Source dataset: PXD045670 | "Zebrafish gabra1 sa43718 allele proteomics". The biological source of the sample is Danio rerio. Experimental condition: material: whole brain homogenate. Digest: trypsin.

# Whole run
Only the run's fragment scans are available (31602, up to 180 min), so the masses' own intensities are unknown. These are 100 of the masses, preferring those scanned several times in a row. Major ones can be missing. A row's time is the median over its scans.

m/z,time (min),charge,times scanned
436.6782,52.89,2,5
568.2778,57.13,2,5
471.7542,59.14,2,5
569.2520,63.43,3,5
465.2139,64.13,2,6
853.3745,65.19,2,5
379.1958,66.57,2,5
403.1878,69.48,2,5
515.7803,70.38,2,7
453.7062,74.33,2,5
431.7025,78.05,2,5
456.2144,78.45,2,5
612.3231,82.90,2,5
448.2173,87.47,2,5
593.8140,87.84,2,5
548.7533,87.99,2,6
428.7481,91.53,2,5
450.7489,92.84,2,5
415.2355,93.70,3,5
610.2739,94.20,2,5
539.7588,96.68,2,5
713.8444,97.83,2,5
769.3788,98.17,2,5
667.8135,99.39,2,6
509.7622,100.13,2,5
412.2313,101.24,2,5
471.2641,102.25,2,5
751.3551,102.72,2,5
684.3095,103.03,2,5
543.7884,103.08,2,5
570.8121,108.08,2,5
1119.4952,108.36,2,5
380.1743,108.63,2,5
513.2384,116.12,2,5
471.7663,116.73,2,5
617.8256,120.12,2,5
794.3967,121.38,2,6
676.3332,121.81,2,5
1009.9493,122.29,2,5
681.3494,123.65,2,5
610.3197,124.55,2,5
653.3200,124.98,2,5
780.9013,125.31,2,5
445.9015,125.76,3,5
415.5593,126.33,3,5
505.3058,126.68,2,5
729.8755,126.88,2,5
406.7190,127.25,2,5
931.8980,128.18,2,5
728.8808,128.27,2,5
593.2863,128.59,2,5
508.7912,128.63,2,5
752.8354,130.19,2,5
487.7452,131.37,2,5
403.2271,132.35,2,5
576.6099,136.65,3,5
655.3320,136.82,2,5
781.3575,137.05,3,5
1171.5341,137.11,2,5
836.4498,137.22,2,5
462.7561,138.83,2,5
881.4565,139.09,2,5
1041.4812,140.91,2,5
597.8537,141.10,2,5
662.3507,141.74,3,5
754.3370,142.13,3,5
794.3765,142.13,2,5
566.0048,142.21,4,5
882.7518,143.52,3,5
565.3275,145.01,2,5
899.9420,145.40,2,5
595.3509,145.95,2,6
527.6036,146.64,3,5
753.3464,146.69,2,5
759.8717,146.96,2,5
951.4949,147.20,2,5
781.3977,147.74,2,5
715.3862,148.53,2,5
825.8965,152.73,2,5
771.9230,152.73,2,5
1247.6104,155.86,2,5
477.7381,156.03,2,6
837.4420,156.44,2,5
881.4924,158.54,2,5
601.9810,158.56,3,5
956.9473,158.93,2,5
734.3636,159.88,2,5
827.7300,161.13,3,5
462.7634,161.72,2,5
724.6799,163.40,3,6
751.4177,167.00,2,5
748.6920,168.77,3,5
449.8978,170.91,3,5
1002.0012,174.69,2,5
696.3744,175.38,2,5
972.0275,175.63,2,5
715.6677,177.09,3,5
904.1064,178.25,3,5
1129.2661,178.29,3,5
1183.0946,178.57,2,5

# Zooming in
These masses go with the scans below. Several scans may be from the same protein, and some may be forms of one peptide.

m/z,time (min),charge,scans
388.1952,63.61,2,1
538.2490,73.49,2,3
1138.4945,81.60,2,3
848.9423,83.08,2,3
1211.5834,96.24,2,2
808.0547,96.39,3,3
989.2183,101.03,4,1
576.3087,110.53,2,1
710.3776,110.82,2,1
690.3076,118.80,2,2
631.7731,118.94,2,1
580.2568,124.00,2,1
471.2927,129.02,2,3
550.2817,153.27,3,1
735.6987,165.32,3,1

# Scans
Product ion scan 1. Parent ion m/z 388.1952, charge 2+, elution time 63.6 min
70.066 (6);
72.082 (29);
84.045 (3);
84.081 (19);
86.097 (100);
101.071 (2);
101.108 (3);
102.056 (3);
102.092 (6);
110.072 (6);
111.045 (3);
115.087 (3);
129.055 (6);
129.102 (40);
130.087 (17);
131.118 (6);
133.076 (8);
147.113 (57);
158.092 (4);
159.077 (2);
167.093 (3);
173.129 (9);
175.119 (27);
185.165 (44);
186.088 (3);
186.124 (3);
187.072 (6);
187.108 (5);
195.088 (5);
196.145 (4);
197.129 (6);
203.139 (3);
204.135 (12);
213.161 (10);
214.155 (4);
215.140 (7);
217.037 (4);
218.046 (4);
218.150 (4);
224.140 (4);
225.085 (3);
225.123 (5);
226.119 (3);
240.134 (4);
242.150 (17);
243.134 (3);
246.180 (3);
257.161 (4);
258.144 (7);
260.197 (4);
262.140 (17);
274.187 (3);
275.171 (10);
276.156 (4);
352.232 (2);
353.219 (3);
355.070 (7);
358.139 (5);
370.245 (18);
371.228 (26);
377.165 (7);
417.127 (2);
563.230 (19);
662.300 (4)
ID: LVGEDDK, probability 0.70
Protein: Prefoldin subunit 2 (pfdn2, Q1JPY6), if the peptide is right
Fragment annotation: 72.082 -> imm. V; 84.045 -> imm. E-H2O; 84.081 -> imm. K-NH3; 86.097 -> imm. L/I; 101.108 -> imm. K; 102.056 -> imm. E; 129.102 -> y1-H2O; 130.087 -> y1-NH3; 147.113 -> y1; 159.077 -> GE-CO internal; 185.165 -> a2; 187.072 -> GE internal; 213.161 -> b2; 262.140 -> y2; 377.165 -> y3; 417.127 -> GEDD internal; 563.230 -> y5; 662.300 -> y6

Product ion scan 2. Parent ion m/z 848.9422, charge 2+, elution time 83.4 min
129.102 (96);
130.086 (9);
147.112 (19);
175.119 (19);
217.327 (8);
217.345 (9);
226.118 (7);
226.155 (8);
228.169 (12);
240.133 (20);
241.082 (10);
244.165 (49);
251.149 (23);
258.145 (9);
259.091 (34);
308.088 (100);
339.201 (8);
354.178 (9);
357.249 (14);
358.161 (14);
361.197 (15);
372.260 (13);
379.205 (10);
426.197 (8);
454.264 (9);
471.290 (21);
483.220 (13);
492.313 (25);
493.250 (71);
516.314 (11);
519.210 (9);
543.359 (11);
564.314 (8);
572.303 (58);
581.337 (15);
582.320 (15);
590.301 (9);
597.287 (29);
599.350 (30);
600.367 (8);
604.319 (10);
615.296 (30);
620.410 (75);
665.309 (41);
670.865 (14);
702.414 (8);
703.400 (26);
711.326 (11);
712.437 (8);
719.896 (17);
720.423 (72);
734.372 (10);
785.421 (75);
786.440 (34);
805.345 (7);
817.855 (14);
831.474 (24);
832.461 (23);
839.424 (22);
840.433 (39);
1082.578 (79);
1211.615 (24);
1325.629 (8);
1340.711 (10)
ID: EEVKEPQQEVEKPK, probability 0.99
Protein: Neuromodulin (gap43, Q90462)
Fragment annotation: 129.102 -> y1-H2O; 130.086 -> y1-NH3; 147.112 -> y1; 226.155 -> y2-H2O; 241.082 -> b2-H2O; 244.165 -> y2; 259.091 -> b2; 354.178 -> PQQ internal; 358.161 -> b3; 372.260 -> y3; 454.264 -> VKEP internal; 483.220 -> EPQQ internal; 597.287 -> b5-H2O; 600.367 -> y5; 615.296 -> b5; 711.326 -> PQQEVE internal; 719.896 -> y12++; 840.433 -> p-NH3++; 1082.578 -> y9; 1211.615 -> y10; 1325.629 -> b11

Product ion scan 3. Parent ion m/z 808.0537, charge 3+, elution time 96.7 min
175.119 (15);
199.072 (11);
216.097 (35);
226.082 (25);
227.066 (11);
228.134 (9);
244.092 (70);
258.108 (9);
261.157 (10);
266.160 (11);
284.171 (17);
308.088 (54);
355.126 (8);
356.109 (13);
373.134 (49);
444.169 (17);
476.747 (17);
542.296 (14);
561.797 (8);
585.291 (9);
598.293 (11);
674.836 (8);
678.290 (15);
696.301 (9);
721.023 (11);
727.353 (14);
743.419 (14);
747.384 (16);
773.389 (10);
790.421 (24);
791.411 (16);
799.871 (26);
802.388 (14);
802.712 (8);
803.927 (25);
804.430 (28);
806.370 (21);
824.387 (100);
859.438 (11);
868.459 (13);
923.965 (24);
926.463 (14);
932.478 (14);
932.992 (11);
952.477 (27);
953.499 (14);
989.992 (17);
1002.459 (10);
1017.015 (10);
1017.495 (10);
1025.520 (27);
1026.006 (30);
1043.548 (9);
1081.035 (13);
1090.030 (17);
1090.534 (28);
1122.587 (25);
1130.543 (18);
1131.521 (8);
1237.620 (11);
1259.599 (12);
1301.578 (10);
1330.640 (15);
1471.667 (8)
ID: NEEADQEIKQDGIKPEENAHK, probability 0.99
Protein: Neuromodulin (gap43, Q90462)
Fragment annotation: 216.097 -> a2; 226.082 -> b2-H2O; 227.066 -> b2-NH3; 244.092 -> b2; 258.108 -> QE internal; 266.160 -> y2-H2O; 284.171 -> y2; 355.126 -> b3-H2O; 356.109 -> b3-NH3; 373.134 -> b3; 444.169 -> b4; 476.747 -> y8++; 561.797 -> y10++; 598.293 -> y5; 747.384 -> y13++; 803.927 -> y14++; 804.430 -> y14++ isotope; 806.370 -> y7-H2O; 824.387 -> y7; 859.438 -> y15-H2O++; 868.459 -> y15++; 923.965 -> y16-NH3++; 932.478 -> y16++; 952.477 -> y8; 989.992 -> y17++; 1025.520 -> y18++; 1081.035 -> y19-H2O++; 1090.030 -> y19++; 1090.534 -> y19++ isotope; 1122.587 -> y10; 1237.620 -> y11

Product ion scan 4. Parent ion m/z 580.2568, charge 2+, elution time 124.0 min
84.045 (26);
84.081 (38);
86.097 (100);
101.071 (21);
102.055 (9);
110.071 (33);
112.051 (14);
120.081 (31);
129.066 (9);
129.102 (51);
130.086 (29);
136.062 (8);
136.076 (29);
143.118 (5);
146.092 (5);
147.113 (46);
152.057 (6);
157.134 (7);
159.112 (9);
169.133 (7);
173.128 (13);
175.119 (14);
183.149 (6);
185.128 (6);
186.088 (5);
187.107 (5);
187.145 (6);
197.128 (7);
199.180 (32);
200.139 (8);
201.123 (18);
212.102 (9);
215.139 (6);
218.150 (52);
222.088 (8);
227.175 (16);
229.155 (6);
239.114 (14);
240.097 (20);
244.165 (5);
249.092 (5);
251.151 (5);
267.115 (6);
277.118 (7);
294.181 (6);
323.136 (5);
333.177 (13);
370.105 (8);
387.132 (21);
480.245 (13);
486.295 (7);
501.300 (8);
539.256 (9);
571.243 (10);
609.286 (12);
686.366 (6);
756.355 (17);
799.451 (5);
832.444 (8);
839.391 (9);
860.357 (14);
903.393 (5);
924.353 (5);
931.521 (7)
ID: QQM[+15.9949]FEFDAK, probability 0.99
Protein: Ubiquitin carboxyl-terminal hydrolase (uchl5, Q6NWL6)
Fragment annotation: 84.045 -> imm. E-H2O; 84.081 -> imm. K-NH3; 101.071 -> a1; 102.055 -> imm. E; 120.081 -> imm. F; 129.102 -> y1-H2O; 130.086 -> y1-NH3; 147.113 -> y1; 200.139 -> y2-H2O; 201.123 -> y2-NH3; 218.150 -> y2; 239.114 -> b2-H2O; 240.097 -> b2-NH3; 333.177 -> y3; 387.132 -> b3-NH3; 480.245 -> y4; 609.286 -> y5; 756.355 -> y6; 839.391 -> y7-CH4SO; 903.393 -> y7; 924.353 -> b7-H2O

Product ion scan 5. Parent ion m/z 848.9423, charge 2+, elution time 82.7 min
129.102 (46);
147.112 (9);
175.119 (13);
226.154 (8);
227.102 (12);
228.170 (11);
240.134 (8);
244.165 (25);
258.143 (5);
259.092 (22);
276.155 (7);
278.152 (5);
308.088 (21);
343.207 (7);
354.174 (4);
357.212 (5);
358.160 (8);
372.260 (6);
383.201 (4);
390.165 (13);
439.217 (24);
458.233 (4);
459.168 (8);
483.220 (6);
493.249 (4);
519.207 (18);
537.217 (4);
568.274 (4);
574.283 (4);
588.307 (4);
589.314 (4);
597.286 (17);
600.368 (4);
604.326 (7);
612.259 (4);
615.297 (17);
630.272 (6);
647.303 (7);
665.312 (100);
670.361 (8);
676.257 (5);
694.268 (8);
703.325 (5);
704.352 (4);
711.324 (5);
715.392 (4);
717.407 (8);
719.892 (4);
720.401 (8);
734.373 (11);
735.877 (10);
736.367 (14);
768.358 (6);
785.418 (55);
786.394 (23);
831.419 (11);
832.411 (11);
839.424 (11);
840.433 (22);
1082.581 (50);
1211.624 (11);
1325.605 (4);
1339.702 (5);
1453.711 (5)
Same precursor as scan 2. Recurring here: scan 2's b5, y1, y2, y3, y5, y9, y10 and y12++.
ID: EEVKEPQQEVEKPK, probability 0.99
Protein: Neuromodulin (gap43, Q90462)
Fragment annotation: 129.102 -> y1-H2O; 147.112 -> y1; 226.154 -> y2-H2O; 244.165 -> y2; 259.092 -> b2; 354.174 -> PQQ internal; 357.212 -> EVK internal; 358.160 -> b3; 372.260 -> y3; 483.220 -> EPQQ internal; 597.286 -> b5-H2O; 600.368 -> y5; 615.297 -> b5; 670.361 -> y11++; 711.324 -> PQQEVE internal; 719.892 -> y12++; 1082.581 -> y9; 1211.624 -> y10; 1453.711 -> b12

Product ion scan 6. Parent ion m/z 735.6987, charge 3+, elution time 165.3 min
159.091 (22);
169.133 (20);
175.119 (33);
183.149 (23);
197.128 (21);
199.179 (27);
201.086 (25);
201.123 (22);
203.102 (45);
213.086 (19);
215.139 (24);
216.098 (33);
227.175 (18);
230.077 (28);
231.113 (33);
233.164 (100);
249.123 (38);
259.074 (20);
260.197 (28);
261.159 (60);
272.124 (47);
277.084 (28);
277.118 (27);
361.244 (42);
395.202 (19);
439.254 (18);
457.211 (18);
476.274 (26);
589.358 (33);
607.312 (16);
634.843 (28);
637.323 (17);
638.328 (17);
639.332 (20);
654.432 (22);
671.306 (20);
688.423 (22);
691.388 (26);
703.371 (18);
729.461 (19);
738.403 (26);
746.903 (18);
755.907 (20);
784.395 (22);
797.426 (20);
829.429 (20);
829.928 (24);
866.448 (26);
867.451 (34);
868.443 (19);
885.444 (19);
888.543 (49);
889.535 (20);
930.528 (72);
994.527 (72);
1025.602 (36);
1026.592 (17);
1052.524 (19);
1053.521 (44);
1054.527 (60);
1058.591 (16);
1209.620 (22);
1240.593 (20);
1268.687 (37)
ID: AAEFEM[+15.9949]EINEHSLVIDTLK, probability 0.99
Protein: Prefoldin subunit 2 (pfdn2, Q1JPY6)
Fragment annotation: 260.197 -> y2; 272.124 -> b3; 361.244 -> y3; 476.274 -> y4; 589.358 -> y5; 634.843 -> y11++; 688.423 -> y6; 691.388 -> y12++; 746.903 -> y13-H2O++; 755.907 -> y13++; 797.426 -> y14-CH4SO++; 829.429 -> y14++; 829.928 -> y14++ isotope; 885.444 -> y15-NH3++; 888.543 -> y8; 1025.602 -> y9; 1268.687 -> y11

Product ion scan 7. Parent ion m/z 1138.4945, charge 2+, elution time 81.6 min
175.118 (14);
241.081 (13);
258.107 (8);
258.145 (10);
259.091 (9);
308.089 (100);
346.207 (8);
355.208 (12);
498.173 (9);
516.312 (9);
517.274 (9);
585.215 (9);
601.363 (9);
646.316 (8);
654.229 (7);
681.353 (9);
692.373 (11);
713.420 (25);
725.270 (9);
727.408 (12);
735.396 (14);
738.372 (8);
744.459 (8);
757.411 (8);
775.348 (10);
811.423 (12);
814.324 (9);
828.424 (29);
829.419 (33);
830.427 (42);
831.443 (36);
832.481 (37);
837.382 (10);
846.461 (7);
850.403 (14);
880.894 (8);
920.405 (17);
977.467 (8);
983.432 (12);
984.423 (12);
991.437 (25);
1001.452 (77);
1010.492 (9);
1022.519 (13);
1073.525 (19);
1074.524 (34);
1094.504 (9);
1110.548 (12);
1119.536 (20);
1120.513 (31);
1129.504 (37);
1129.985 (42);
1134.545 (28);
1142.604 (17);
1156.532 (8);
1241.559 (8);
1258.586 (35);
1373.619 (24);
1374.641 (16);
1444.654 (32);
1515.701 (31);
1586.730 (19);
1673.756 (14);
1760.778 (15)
ID: EEEQSSAAADEKPEEEGNAQK, probability 0.99
Protein: Neuromodulin (gap43, Q90462)
Fragment annotation: 241.081 -> b2-H2O; 258.107 -> AAD internal; 258.145 -> y2-NH3; 259.091 -> b2; 346.207 -> y3; 517.274 -> y5; 585.215 -> b5-H2O; 646.316 -> y6; 775.348 -> y7; 814.324 -> b8-H2O; 837.382 -> y16++; 880.894 -> y17++; 983.432 -> y9-H2O; 984.423 -> y9-NH3; 1001.452 -> y9; 1129.504 -> p-H2O++; 1129.985 -> p-NH3++; 1241.559 -> y11-NH3; 1258.586 -> y11; 1373.619 -> y12; 1444.654 -> y13; 1515.701 -> y14; 1586.730 -> y15; 1673.756 -> y16; 1760.778 -> y17

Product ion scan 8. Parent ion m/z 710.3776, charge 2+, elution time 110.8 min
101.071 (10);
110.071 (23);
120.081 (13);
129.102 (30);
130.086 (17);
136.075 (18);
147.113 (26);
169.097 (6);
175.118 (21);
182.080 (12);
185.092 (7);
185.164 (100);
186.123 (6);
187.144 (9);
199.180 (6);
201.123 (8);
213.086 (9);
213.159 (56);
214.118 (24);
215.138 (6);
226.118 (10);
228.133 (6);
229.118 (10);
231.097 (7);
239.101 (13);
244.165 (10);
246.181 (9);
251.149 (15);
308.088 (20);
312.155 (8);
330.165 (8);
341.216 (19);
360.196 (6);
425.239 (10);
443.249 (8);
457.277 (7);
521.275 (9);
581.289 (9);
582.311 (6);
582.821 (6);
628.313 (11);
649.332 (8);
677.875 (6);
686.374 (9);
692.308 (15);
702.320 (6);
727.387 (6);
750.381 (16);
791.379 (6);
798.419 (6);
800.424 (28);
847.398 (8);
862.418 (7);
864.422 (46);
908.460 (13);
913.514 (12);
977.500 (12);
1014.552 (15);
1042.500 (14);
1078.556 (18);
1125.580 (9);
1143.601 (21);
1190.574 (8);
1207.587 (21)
ID: IVETLNTQM[+15.9949]QVK, probability 0.99
Protein: Prefoldin subunit 2 (pfdn2, Q1JPY6)
Fragment annotation: 101.071 -> imm. Q; 129.102 -> y1-H2O; 130.086 -> y1-NH3; 147.113 -> y1; 185.164 -> a2; 187.144 -> TL-CO internal; 201.123 -> VE-CO internal; 213.086 -> ET-H2O internal; 213.159 -> b2; 215.138 -> TL internal; 228.133 -> LN internal; 229.118 -> VE internal; 231.097 -> ET internal; 246.181 -> y2; 312.155 -> VET-H2O internal; 330.165 -> VET internal; 425.239 -> b4-H2O; 443.249 -> b4; 457.277 -> y4-CH4SO; 521.275 -> y4; 649.332 -> y5; 750.381 -> y6; 800.424 -> y7-CH4SO; 847.398 -> y7-NH3; 864.422 -> y7; 913.514 -> y8-CH4SO; 977.500 -> y8; 1014.552 -> y9-CH4SO; 1078.556 -> y9; 1143.601 -> y10-CH4SO; 1190.574 -> y10-NH3; 1207.587 -> y10

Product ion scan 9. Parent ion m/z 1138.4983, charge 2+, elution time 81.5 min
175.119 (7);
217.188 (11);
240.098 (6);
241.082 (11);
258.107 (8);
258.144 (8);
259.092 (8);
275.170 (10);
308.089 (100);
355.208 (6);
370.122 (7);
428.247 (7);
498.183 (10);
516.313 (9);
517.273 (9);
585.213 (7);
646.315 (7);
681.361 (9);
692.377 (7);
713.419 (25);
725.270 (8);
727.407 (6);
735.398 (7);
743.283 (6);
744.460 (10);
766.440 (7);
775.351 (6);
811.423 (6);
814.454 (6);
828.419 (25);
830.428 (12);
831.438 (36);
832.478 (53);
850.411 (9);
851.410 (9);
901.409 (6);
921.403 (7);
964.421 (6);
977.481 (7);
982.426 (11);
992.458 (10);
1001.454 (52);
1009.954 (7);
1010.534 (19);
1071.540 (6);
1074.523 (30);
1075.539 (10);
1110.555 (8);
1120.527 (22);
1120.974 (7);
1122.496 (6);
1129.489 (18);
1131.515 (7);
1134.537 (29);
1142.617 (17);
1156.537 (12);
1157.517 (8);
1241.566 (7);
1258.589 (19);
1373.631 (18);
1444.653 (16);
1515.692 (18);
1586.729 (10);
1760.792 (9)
Same precursor as scan 7 and at about the same time. The peaks in common include that scan's y6, y7, y9, y11, y13, y14, y15 and y17.
ID: EEEQSSAAADEKPEEEGNAQK, probability 0.99
Protein: Neuromodulin (gap43, Q90462)
Fragment annotation: 241.082 -> b2-H2O; 258.107 -> AAD internal; 258.144 -> y2-NH3; 259.092 -> b2; 275.170 -> y2; 370.122 -> b3-H2O; 498.183 -> b4-H2O; 517.273 -> y5; 585.213 -> b5-H2O; 646.315 -> y6; 743.283 -> b7-H2O; 775.351 -> y7; 1001.454 -> y9; 1129.489 -> p-H2O++; 1241.566 -> y11-NH3; 1258.589 -> y11; 1444.653 -> y13; 1515.692 -> y14; 1586.729 -> y15; 1760.792 -> y17

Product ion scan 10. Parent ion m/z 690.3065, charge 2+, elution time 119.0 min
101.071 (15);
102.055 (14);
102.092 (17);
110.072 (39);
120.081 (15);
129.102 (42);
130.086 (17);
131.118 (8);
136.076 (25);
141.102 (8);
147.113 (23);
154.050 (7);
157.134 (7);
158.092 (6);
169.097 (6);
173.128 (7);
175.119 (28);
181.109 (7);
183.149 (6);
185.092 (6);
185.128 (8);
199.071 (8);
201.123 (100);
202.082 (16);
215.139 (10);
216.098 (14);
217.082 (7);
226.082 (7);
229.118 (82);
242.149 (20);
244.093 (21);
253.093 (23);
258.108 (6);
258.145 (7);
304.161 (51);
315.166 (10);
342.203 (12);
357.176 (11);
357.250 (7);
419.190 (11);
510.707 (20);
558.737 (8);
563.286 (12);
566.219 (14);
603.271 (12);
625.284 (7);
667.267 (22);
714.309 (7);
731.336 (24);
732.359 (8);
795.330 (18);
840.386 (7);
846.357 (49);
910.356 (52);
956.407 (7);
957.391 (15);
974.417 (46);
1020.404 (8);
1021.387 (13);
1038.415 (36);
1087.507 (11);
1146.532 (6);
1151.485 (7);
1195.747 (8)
ID: DLIQDQTM[+15.9949]DER, probability 0.99
Protein: Pinin (pnn, Q66HU9)
Fragment annotation: 101.071 -> imm. Q; 102.055 -> imm. E; 158.092 -> y1-NH3; 175.119 -> y1; 201.123 -> a2; 216.098 -> QD-CO internal; 229.118 -> b2; 242.149 -> IQ internal; 244.093 -> QD internal; 304.161 -> y2; 342.203 -> b3; 357.176 -> IQD internal; 419.190 -> y3; 510.707 -> y8-H2O++; 566.219 -> y4; 603.271 -> y5-CH4SO; 667.267 -> y5; 731.336 -> y6-CH4SO; 795.330 -> y6; 846.357 -> y7-CH4SO; 910.356 -> y7; 974.417 -> y8-CH4SO; 1020.404 -> y8-H2O; 1021.387 -> y8-NH3; 1038.415 -> y8; 1087.507 -> y9-CH4SO

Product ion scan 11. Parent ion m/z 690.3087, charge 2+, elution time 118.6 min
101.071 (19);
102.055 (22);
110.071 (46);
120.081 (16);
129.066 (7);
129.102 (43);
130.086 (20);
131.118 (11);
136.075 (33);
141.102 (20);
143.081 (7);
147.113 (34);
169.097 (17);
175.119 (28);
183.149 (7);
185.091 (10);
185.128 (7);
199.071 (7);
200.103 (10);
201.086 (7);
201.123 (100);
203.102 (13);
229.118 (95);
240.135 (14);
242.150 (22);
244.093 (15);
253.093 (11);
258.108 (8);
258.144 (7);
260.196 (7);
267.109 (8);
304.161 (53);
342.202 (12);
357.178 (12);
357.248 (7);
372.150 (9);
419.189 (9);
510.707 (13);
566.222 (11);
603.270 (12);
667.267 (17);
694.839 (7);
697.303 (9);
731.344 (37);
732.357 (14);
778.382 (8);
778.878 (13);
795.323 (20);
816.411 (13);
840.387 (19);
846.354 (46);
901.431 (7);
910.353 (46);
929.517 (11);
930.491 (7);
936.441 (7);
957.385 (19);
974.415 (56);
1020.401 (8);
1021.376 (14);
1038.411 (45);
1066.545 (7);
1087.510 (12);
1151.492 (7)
The same precursor as scan 10 and at about the same time. Shared peaks include scan 10's y1, y2, y3, y4, y5, y6, y7 and y8.
ID: DLIQDQTM[+15.9949]DER, probability 0.99
Protein: Pinin (pnn, Q66HU9)
Fragment annotation: 101.071 -> imm. Q; 102.055 -> imm. E; 175.119 -> y1; 201.123 -> a2; 229.118 -> b2; 304.161 -> y2; 342.202 -> b3; 357.178 -> IQD internal; 372.150 -> QDQ internal; 419.189 -> y3; 510.707 -> y8-H2O++; 566.222 -> y4; 603.270 -> y5-CH4SO; 667.267 -> y5; 795.323 -> y6; 846.354 -> y7-CH4SO; 910.353 -> y7; 974.415 -> y8-CH4SO; 1020.401 -> y8-H2O; 1021.376 -> y8-NH3; 1038.411 -> y8; 1151.492 -> y9

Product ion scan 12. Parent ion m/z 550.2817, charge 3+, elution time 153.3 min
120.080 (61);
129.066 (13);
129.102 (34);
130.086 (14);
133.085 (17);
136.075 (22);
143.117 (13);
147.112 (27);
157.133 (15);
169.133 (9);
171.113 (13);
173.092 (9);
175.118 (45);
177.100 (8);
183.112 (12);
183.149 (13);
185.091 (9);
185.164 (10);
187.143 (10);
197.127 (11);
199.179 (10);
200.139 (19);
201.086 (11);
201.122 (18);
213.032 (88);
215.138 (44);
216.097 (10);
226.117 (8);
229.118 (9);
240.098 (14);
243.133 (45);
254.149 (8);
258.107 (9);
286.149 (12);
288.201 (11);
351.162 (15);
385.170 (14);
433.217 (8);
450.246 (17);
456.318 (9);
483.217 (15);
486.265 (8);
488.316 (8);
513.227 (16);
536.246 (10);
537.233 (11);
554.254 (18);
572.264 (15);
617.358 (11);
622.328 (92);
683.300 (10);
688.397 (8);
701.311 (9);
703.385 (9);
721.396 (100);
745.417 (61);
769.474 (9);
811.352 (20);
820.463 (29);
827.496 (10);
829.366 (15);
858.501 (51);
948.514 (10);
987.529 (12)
ID: QSTPSAEQVVATFQR, probability 0.99
Protein: Prefoldin subunit 2 (pfdn2, Q1JPY6)
Fragment annotation: 120.080 -> imm. F; 175.118 -> y1; 216.097 -> b2; 286.149 -> y2-NH3; 385.170 -> PSAE internal; 433.217 -> y3-NH3; 450.246 -> y3; 483.217 -> b5-H2O; 513.227 -> PSAEQ internal; 554.254 -> b6-H2O; 572.264 -> b6; 622.328 -> y5; 683.300 -> b7-H2O; 701.311 -> b7; 703.385 -> y6-H2O; 721.396 -> y6; 811.352 -> b8-H2O; 820.463 -> y7; 829.366 -> b8; 948.514 -> y8

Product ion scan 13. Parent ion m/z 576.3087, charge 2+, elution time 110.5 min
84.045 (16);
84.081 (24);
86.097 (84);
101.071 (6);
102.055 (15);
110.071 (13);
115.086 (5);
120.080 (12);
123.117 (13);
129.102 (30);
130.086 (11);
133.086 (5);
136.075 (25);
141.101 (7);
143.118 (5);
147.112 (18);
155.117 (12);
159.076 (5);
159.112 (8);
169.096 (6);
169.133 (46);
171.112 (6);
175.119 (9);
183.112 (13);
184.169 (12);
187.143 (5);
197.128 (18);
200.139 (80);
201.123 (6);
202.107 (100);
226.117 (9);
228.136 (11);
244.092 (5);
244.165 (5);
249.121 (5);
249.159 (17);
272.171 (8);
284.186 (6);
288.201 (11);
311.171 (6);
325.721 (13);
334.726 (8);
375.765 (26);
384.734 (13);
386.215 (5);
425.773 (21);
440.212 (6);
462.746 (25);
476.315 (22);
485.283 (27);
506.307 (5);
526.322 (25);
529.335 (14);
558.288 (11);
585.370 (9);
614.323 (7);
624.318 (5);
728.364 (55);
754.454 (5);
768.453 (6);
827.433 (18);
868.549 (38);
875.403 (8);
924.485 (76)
ID: no reliable match

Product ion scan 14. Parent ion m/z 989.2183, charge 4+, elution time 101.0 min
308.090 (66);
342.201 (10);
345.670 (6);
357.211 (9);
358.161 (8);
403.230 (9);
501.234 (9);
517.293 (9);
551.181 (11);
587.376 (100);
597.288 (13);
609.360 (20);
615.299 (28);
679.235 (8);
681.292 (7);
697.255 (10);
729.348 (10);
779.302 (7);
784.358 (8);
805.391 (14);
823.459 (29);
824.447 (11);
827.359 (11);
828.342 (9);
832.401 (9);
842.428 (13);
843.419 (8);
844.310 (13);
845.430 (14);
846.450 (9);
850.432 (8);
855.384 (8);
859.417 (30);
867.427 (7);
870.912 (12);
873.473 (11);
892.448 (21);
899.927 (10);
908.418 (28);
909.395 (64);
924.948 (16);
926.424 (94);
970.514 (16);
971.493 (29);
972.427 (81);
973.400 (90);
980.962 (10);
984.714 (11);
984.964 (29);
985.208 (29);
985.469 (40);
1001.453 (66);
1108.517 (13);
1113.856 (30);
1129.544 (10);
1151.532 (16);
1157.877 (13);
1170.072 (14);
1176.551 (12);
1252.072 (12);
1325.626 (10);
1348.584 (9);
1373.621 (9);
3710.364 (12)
Against scan 2, the neutral mass is about 2256.97 Da heavier. Shared peaks include scan 2's b3, b5 and b11.
ID: EEVKEPQQEVEKPKEEEQSSAAADEKPEEEGNAQK, probability 0.60
Protein: Neuromodulin (gap43, Q90462), if the peptide is right
Fragment annotation: 358.161 -> b3; 501.234 -> y9++; 597.288 -> b5-H2O; 615.299 -> b5; 899.927 -> y32++++; 984.714 -> p-H2O++++; 984.964 -> p-NH3++++; 985.208 -> p-NH3++++ isotope; 1001.453 -> y9; 1113.856 -> y30+++; 1129.544 -> y10; 1325.626 -> b11; 1373.621 -> y12

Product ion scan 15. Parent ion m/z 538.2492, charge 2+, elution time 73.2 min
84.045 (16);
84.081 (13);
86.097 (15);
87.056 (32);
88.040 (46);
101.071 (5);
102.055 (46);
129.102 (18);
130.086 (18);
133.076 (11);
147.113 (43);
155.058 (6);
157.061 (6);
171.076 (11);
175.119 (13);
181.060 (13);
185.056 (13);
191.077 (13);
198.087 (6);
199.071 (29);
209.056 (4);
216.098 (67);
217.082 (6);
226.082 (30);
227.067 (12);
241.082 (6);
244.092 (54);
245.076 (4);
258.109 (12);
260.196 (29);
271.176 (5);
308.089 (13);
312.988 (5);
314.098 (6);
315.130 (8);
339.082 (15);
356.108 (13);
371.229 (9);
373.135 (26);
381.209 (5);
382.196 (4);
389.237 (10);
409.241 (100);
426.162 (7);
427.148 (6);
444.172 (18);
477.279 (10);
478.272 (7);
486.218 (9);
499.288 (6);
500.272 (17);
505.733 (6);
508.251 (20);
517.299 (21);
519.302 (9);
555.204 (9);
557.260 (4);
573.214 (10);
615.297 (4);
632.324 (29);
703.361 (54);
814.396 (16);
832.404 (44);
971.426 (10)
Compared with scan 3, this peptide measures about 1346.66 Da lighter. The peaks in common include that scan's b2, b3 and b4.
ID: NEEADQEIK, probability 0.99
Protein: Neuromodulin (gap43, Q90462)
Fragment annotation: 84.045 -> imm. E-H2O; 84.081 -> imm. K-NH3; 86.097 -> imm. L/I; 87.056 -> a1; 88.040 -> imm. D; 101.071 -> imm. Q; 102.055 -> imm. E; 129.102 -> y1-H2O; 130.086 -> y1-NH3; 147.113 -> y1; 216.098 -> a2; 226.082 -> b2-H2O; 227.067 -> b2-NH3; 244.092 -> b2; 258.109 -> QE internal; 260.196 -> y2; 315.130 -> ADQ internal; 356.108 -> b3-NH3; 371.229 -> y3-H2O; 373.135 -> b3; 389.237 -> y3; 426.162 -> b4-H2O; 427.148 -> b4-NH3; 444.172 -> b4; 486.218 -> DQEI internal; 499.288 -> y4-H2O; 500.272 -> y4-NH3; 517.299 -> y4; 615.297 -> y5-NH3; 632.324 -> y5; 703.361 -> y6; 814.396 -> y7-H2O; 832.404 -> y7

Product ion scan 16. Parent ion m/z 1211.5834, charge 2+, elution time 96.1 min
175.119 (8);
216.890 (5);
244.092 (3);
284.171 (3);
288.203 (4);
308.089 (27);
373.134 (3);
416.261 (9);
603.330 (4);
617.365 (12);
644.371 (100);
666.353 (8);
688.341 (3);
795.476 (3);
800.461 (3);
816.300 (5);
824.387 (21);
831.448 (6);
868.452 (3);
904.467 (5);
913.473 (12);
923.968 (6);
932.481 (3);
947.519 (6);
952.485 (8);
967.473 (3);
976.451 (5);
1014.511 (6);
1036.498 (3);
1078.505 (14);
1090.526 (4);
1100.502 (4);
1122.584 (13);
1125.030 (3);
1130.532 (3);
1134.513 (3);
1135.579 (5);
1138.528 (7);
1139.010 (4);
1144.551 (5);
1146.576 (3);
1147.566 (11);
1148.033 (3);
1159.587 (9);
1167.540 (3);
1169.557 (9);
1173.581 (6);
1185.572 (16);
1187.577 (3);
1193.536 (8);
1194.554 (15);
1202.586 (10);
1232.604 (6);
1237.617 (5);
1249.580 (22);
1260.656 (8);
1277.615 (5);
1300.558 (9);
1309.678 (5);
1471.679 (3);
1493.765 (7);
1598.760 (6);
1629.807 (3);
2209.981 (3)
The same neutral mass as scan 3, in a different charge state. The peaks in common include that scan's b3, y2, y7, y8, y10, y11, y15++ and y16++.
ID: NEEADQEIKQDGIKPEENAHK, probability 0.99
Protein: Neuromodulin (gap43, Q90462)
Fragment annotation: 244.092 -> b2; 284.171 -> y2; 373.134 -> b3; 816.300 -> b7; 824.387 -> y7; 868.452 -> y15++; 923.968 -> y16-NH3++; 932.481 -> y16++; 952.485 -> y8; 1122.584 -> y10; 1138.528 -> b20++; 1167.540 -> b10-H2O; 1202.586 -> p-H2O++; 1237.617 -> y11; 1300.558 -> b11; 1493.765 -> y13; 1598.760 -> b14

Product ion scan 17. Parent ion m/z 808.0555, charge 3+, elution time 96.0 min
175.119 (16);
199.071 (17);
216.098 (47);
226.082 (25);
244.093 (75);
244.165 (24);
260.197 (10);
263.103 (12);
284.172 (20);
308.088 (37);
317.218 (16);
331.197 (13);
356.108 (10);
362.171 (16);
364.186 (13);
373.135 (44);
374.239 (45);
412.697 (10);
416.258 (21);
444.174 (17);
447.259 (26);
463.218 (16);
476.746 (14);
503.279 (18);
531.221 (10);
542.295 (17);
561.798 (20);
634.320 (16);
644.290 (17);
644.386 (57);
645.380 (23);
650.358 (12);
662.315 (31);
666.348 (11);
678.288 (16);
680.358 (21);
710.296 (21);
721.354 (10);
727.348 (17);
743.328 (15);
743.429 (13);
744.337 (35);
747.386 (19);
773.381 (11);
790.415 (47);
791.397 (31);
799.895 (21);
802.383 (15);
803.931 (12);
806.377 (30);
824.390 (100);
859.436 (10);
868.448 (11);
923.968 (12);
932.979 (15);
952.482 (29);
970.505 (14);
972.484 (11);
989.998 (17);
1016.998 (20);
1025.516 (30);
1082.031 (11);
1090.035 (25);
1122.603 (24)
Same precursor as scan 3. Recurring here: scan 3's y10, y10++, y13++, y14++, y15++, y17++, y18++ and y19++.
ID: NEEADQEIKQDGIKPEENAHK, probability 0.99
Protein: Neuromodulin (gap43, Q90462)
Fragment annotation: 216.098 -> a2; 226.082 -> b2-H2O; 244.093 -> b2; 284.172 -> y2; 356.108 -> b3-NH3; 373.135 -> b3; 412.697 -> y7++; 444.174 -> b4; 476.746 -> y8++; 561.798 -> y10++; 678.288 -> PEENAH internal; 747.386 -> y13++; 799.895 -> b14++; 802.383 -> p-NH3+++; 803.931 -> y14++; 806.377 -> y7-H2O; 824.390 -> y7; 859.436 -> y15-H2O++; 868.448 -> y15++; 923.968 -> y16-NH3++; 952.482 -> y8; 989.998 -> y17++; 1016.998 -> y18-NH3++; 1025.516 -> y18++; 1090.035 -> y19++; 1122.603 -> y10

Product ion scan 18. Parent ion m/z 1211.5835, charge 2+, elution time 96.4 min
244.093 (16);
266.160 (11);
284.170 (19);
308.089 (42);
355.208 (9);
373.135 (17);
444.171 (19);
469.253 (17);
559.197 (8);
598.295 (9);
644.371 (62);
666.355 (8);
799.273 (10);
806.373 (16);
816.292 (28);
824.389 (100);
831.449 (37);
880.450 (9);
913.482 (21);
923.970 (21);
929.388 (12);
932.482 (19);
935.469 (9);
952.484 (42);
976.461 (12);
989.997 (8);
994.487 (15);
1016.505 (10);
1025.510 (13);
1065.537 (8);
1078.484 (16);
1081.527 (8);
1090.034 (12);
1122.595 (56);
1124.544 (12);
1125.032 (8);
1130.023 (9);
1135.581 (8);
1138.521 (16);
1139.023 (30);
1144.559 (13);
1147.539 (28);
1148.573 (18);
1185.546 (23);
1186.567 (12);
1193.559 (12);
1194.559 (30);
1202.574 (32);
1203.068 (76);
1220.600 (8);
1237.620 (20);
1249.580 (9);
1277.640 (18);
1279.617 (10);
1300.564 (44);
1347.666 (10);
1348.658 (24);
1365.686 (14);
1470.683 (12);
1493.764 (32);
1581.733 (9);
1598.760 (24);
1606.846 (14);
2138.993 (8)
Same precursor as scan 16 and at about the same time. The peaks in common include that scan's b20++, y2, y7, y8, y10, y11, y13 and y16++.
ID: NEEADQEIKQDGIKPEENAHK, probability 0.99
Protein: Neuromodulin (gap43, Q90462)
Fragment annotation: 244.093 -> b2; 266.160 -> y2-H2O; 284.170 -> y2; 355.208 -> y3; 373.135 -> b3; 444.171 -> b4; 469.253 -> y4; 559.197 -> b5; 598.295 -> y5; 799.273 -> b7-NH3; 806.373 -> y7-H2O; 816.292 -> b7; 824.389 -> y7; 923.970 -> y16-NH3++; 929.388 -> b8; 932.482 -> y16++; 935.469 -> y8-NH3; 952.484 -> y8; 989.997 -> y17++; 1016.505 -> y18-H2O++; 1025.510 -> y18++; 1081.527 -> y19-NH3++; 1090.034 -> y19++; 1122.595 -> y10; 1130.023 -> b20-NH3++; 1138.521 -> b20++; 1139.023 -> b20++ isotope; 1185.546 -> b10; 1202.574 -> p-H2O++; 1203.068 -> p-NH3++; 1220.600 -> y11-NH3; 1237.620 -> y11; 1300.564 -> b11; 1347.666 -> y12-H2O; 1348.658 -> y12-NH3; 1365.686 -> y12; 1470.683 -> b13; 1493.764 -> y13; 1581.733 -> b14-NH3; 1598.760 -> b14; 1606.846 -> y14; 2138.993 -> b19

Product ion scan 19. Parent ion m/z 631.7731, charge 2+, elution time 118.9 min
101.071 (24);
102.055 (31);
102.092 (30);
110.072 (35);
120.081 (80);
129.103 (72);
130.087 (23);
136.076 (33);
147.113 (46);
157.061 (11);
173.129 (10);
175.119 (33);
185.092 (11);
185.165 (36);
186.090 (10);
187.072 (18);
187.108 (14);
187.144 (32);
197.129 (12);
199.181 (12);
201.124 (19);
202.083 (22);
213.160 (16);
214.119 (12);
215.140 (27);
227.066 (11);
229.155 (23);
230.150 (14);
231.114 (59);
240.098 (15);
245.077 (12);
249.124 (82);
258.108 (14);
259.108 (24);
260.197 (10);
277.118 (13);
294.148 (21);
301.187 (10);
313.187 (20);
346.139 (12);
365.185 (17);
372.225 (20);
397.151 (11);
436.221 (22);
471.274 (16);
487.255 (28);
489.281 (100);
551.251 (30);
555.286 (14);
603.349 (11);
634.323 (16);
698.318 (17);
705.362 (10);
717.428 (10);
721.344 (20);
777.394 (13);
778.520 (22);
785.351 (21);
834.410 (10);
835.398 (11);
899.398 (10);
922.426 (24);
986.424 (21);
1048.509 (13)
ID: EFSNSFDAAM[+15.9949]K, probability 0.99
Protein: Ubiquitin carboxyl-terminal hydrolase (uchl5, Q6NWL6)
Fragment annotation: 102.055 -> a1; 120.081 -> imm. F; 129.103 -> y1-H2O; 130.087 -> y1-NH3; 147.113 -> y1; 230.150 -> y2-CH4SO; 249.124 -> a2; 258.108 -> DAA internal; 259.108 -> b2-H2O; 277.118 -> b2; 294.148 -> y2; 301.187 -> y3-CH4SO; 346.139 -> b3-H2O; 365.185 -> y3; 372.225 -> y4-CH4SO; 436.221 -> y4; 487.255 -> y5-CH4SO; 551.251 -> y5; 634.323 -> y6-CH4SO; 698.318 -> y6; 785.351 -> y7; 835.398 -> y8-CH4SO; 899.398 -> y8; 922.426 -> y9-CH4SO; 986.424 -> y9

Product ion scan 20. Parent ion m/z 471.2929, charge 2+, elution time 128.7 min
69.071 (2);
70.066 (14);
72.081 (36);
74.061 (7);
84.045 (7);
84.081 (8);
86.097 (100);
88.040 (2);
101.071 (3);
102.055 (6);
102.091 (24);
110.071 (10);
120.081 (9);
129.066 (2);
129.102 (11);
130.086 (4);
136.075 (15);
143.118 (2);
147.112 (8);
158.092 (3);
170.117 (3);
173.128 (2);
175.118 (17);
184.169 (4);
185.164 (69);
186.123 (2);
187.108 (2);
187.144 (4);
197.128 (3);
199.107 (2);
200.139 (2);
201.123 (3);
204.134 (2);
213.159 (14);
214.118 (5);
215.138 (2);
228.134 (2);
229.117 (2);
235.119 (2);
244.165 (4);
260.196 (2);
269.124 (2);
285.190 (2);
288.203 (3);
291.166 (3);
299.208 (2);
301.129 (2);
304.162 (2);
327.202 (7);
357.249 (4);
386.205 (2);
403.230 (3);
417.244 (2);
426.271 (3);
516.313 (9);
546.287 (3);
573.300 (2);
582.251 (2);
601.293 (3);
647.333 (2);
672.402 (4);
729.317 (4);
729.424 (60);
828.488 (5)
ID: LVGGVLVER, probability 0.99
Protein: Prefoldin subunit 2 (pfdn2, Q1JPY6)
Fragment annotation: 72.081 -> imm. V; 84.045 -> imm. E-H2O; 86.097 -> imm. L/I; 102.055 -> imm. E; 158.092 -> y1-NH3; 175.118 -> y1; 185.164 -> a2; 201.123 -> VE-CO internal; 213.159 -> b2; 214.118 -> VGG internal; 229.117 -> VE internal; 299.208 -> a4; 304.162 -> y2; 327.202 -> b4; 386.205 -> y3-NH3; 403.230 -> y3; 426.271 -> b5; 516.313 -> y4; 672.402 -> y6; 729.424 -> y7; 828.488 -> y8
Probable co-eluting peptide: DRVTEYTEELR (3+, m/z 470.90): 288.203 -> y2; 417.244 -> y3; 546.287 -> y4; 601.293 -> b5; 647.333 -> y5

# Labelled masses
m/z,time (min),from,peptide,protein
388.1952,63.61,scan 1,LVGEDDK (uncertain),"pfdn2, if the peptide is right"
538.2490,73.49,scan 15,NEEADQEIK,gap43
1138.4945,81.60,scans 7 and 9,EEEQSSAAADEKPEEEGNAQK,gap43
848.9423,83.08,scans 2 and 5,EEVKEPQQEVEKPK,gap43
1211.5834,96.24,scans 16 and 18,NEEADQEIKQDGIKPEENAHK,gap43
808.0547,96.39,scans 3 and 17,NEEADQEIKQDGIKPEENAHK,gap43
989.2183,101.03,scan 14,EEVKEPQQEVEKPKEEEQSSAAADEKPEEEGNAQK (uncertain),"gap43, if the peptide is right"
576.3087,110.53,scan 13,unknown,-
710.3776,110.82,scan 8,IVETLNTQM[+15.9949]QVK,pfdn2
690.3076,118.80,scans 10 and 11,DLIQDQTM[+15.9949]DER,pnn
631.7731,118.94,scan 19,EFSNSFDAAM[+15.9949]K,uchl5
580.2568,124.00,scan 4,QQM[+15.9949]FEFDAK,uchl5
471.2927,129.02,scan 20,LVGGVLVER,pfdn2
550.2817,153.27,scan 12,QSTPSAEQVVATFQR,pfdn2
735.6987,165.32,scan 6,AAEFEM[+15.9949]EINEHSLVIDTLK,pfdn2

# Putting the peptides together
- Scans 2, 3, 5, 7, 9, 15, 16, 17 and 18: 4 peptides of Neuromodulin (gap43, Q90462). These scans cover residues 14-34 and 113-147 of its 194 residues. Scan 14 may belong here too.
- Scans 4 and 19: 2 peptides of Ubiquitin carboxyl-terminal hydrolase (uchl5, Q6NWL6). These scans cover residues 116-126 and 146-154 of its 329 residues.
- Scans 6, 8, 12 and 20: 4 peptides of Prefoldin subunit 2 (pfdn2, Q1JPY6). These scans cover residues 17-31, 43-61, 72-80 and 99-110 of its 156 residues. Scan 1 may belong here too.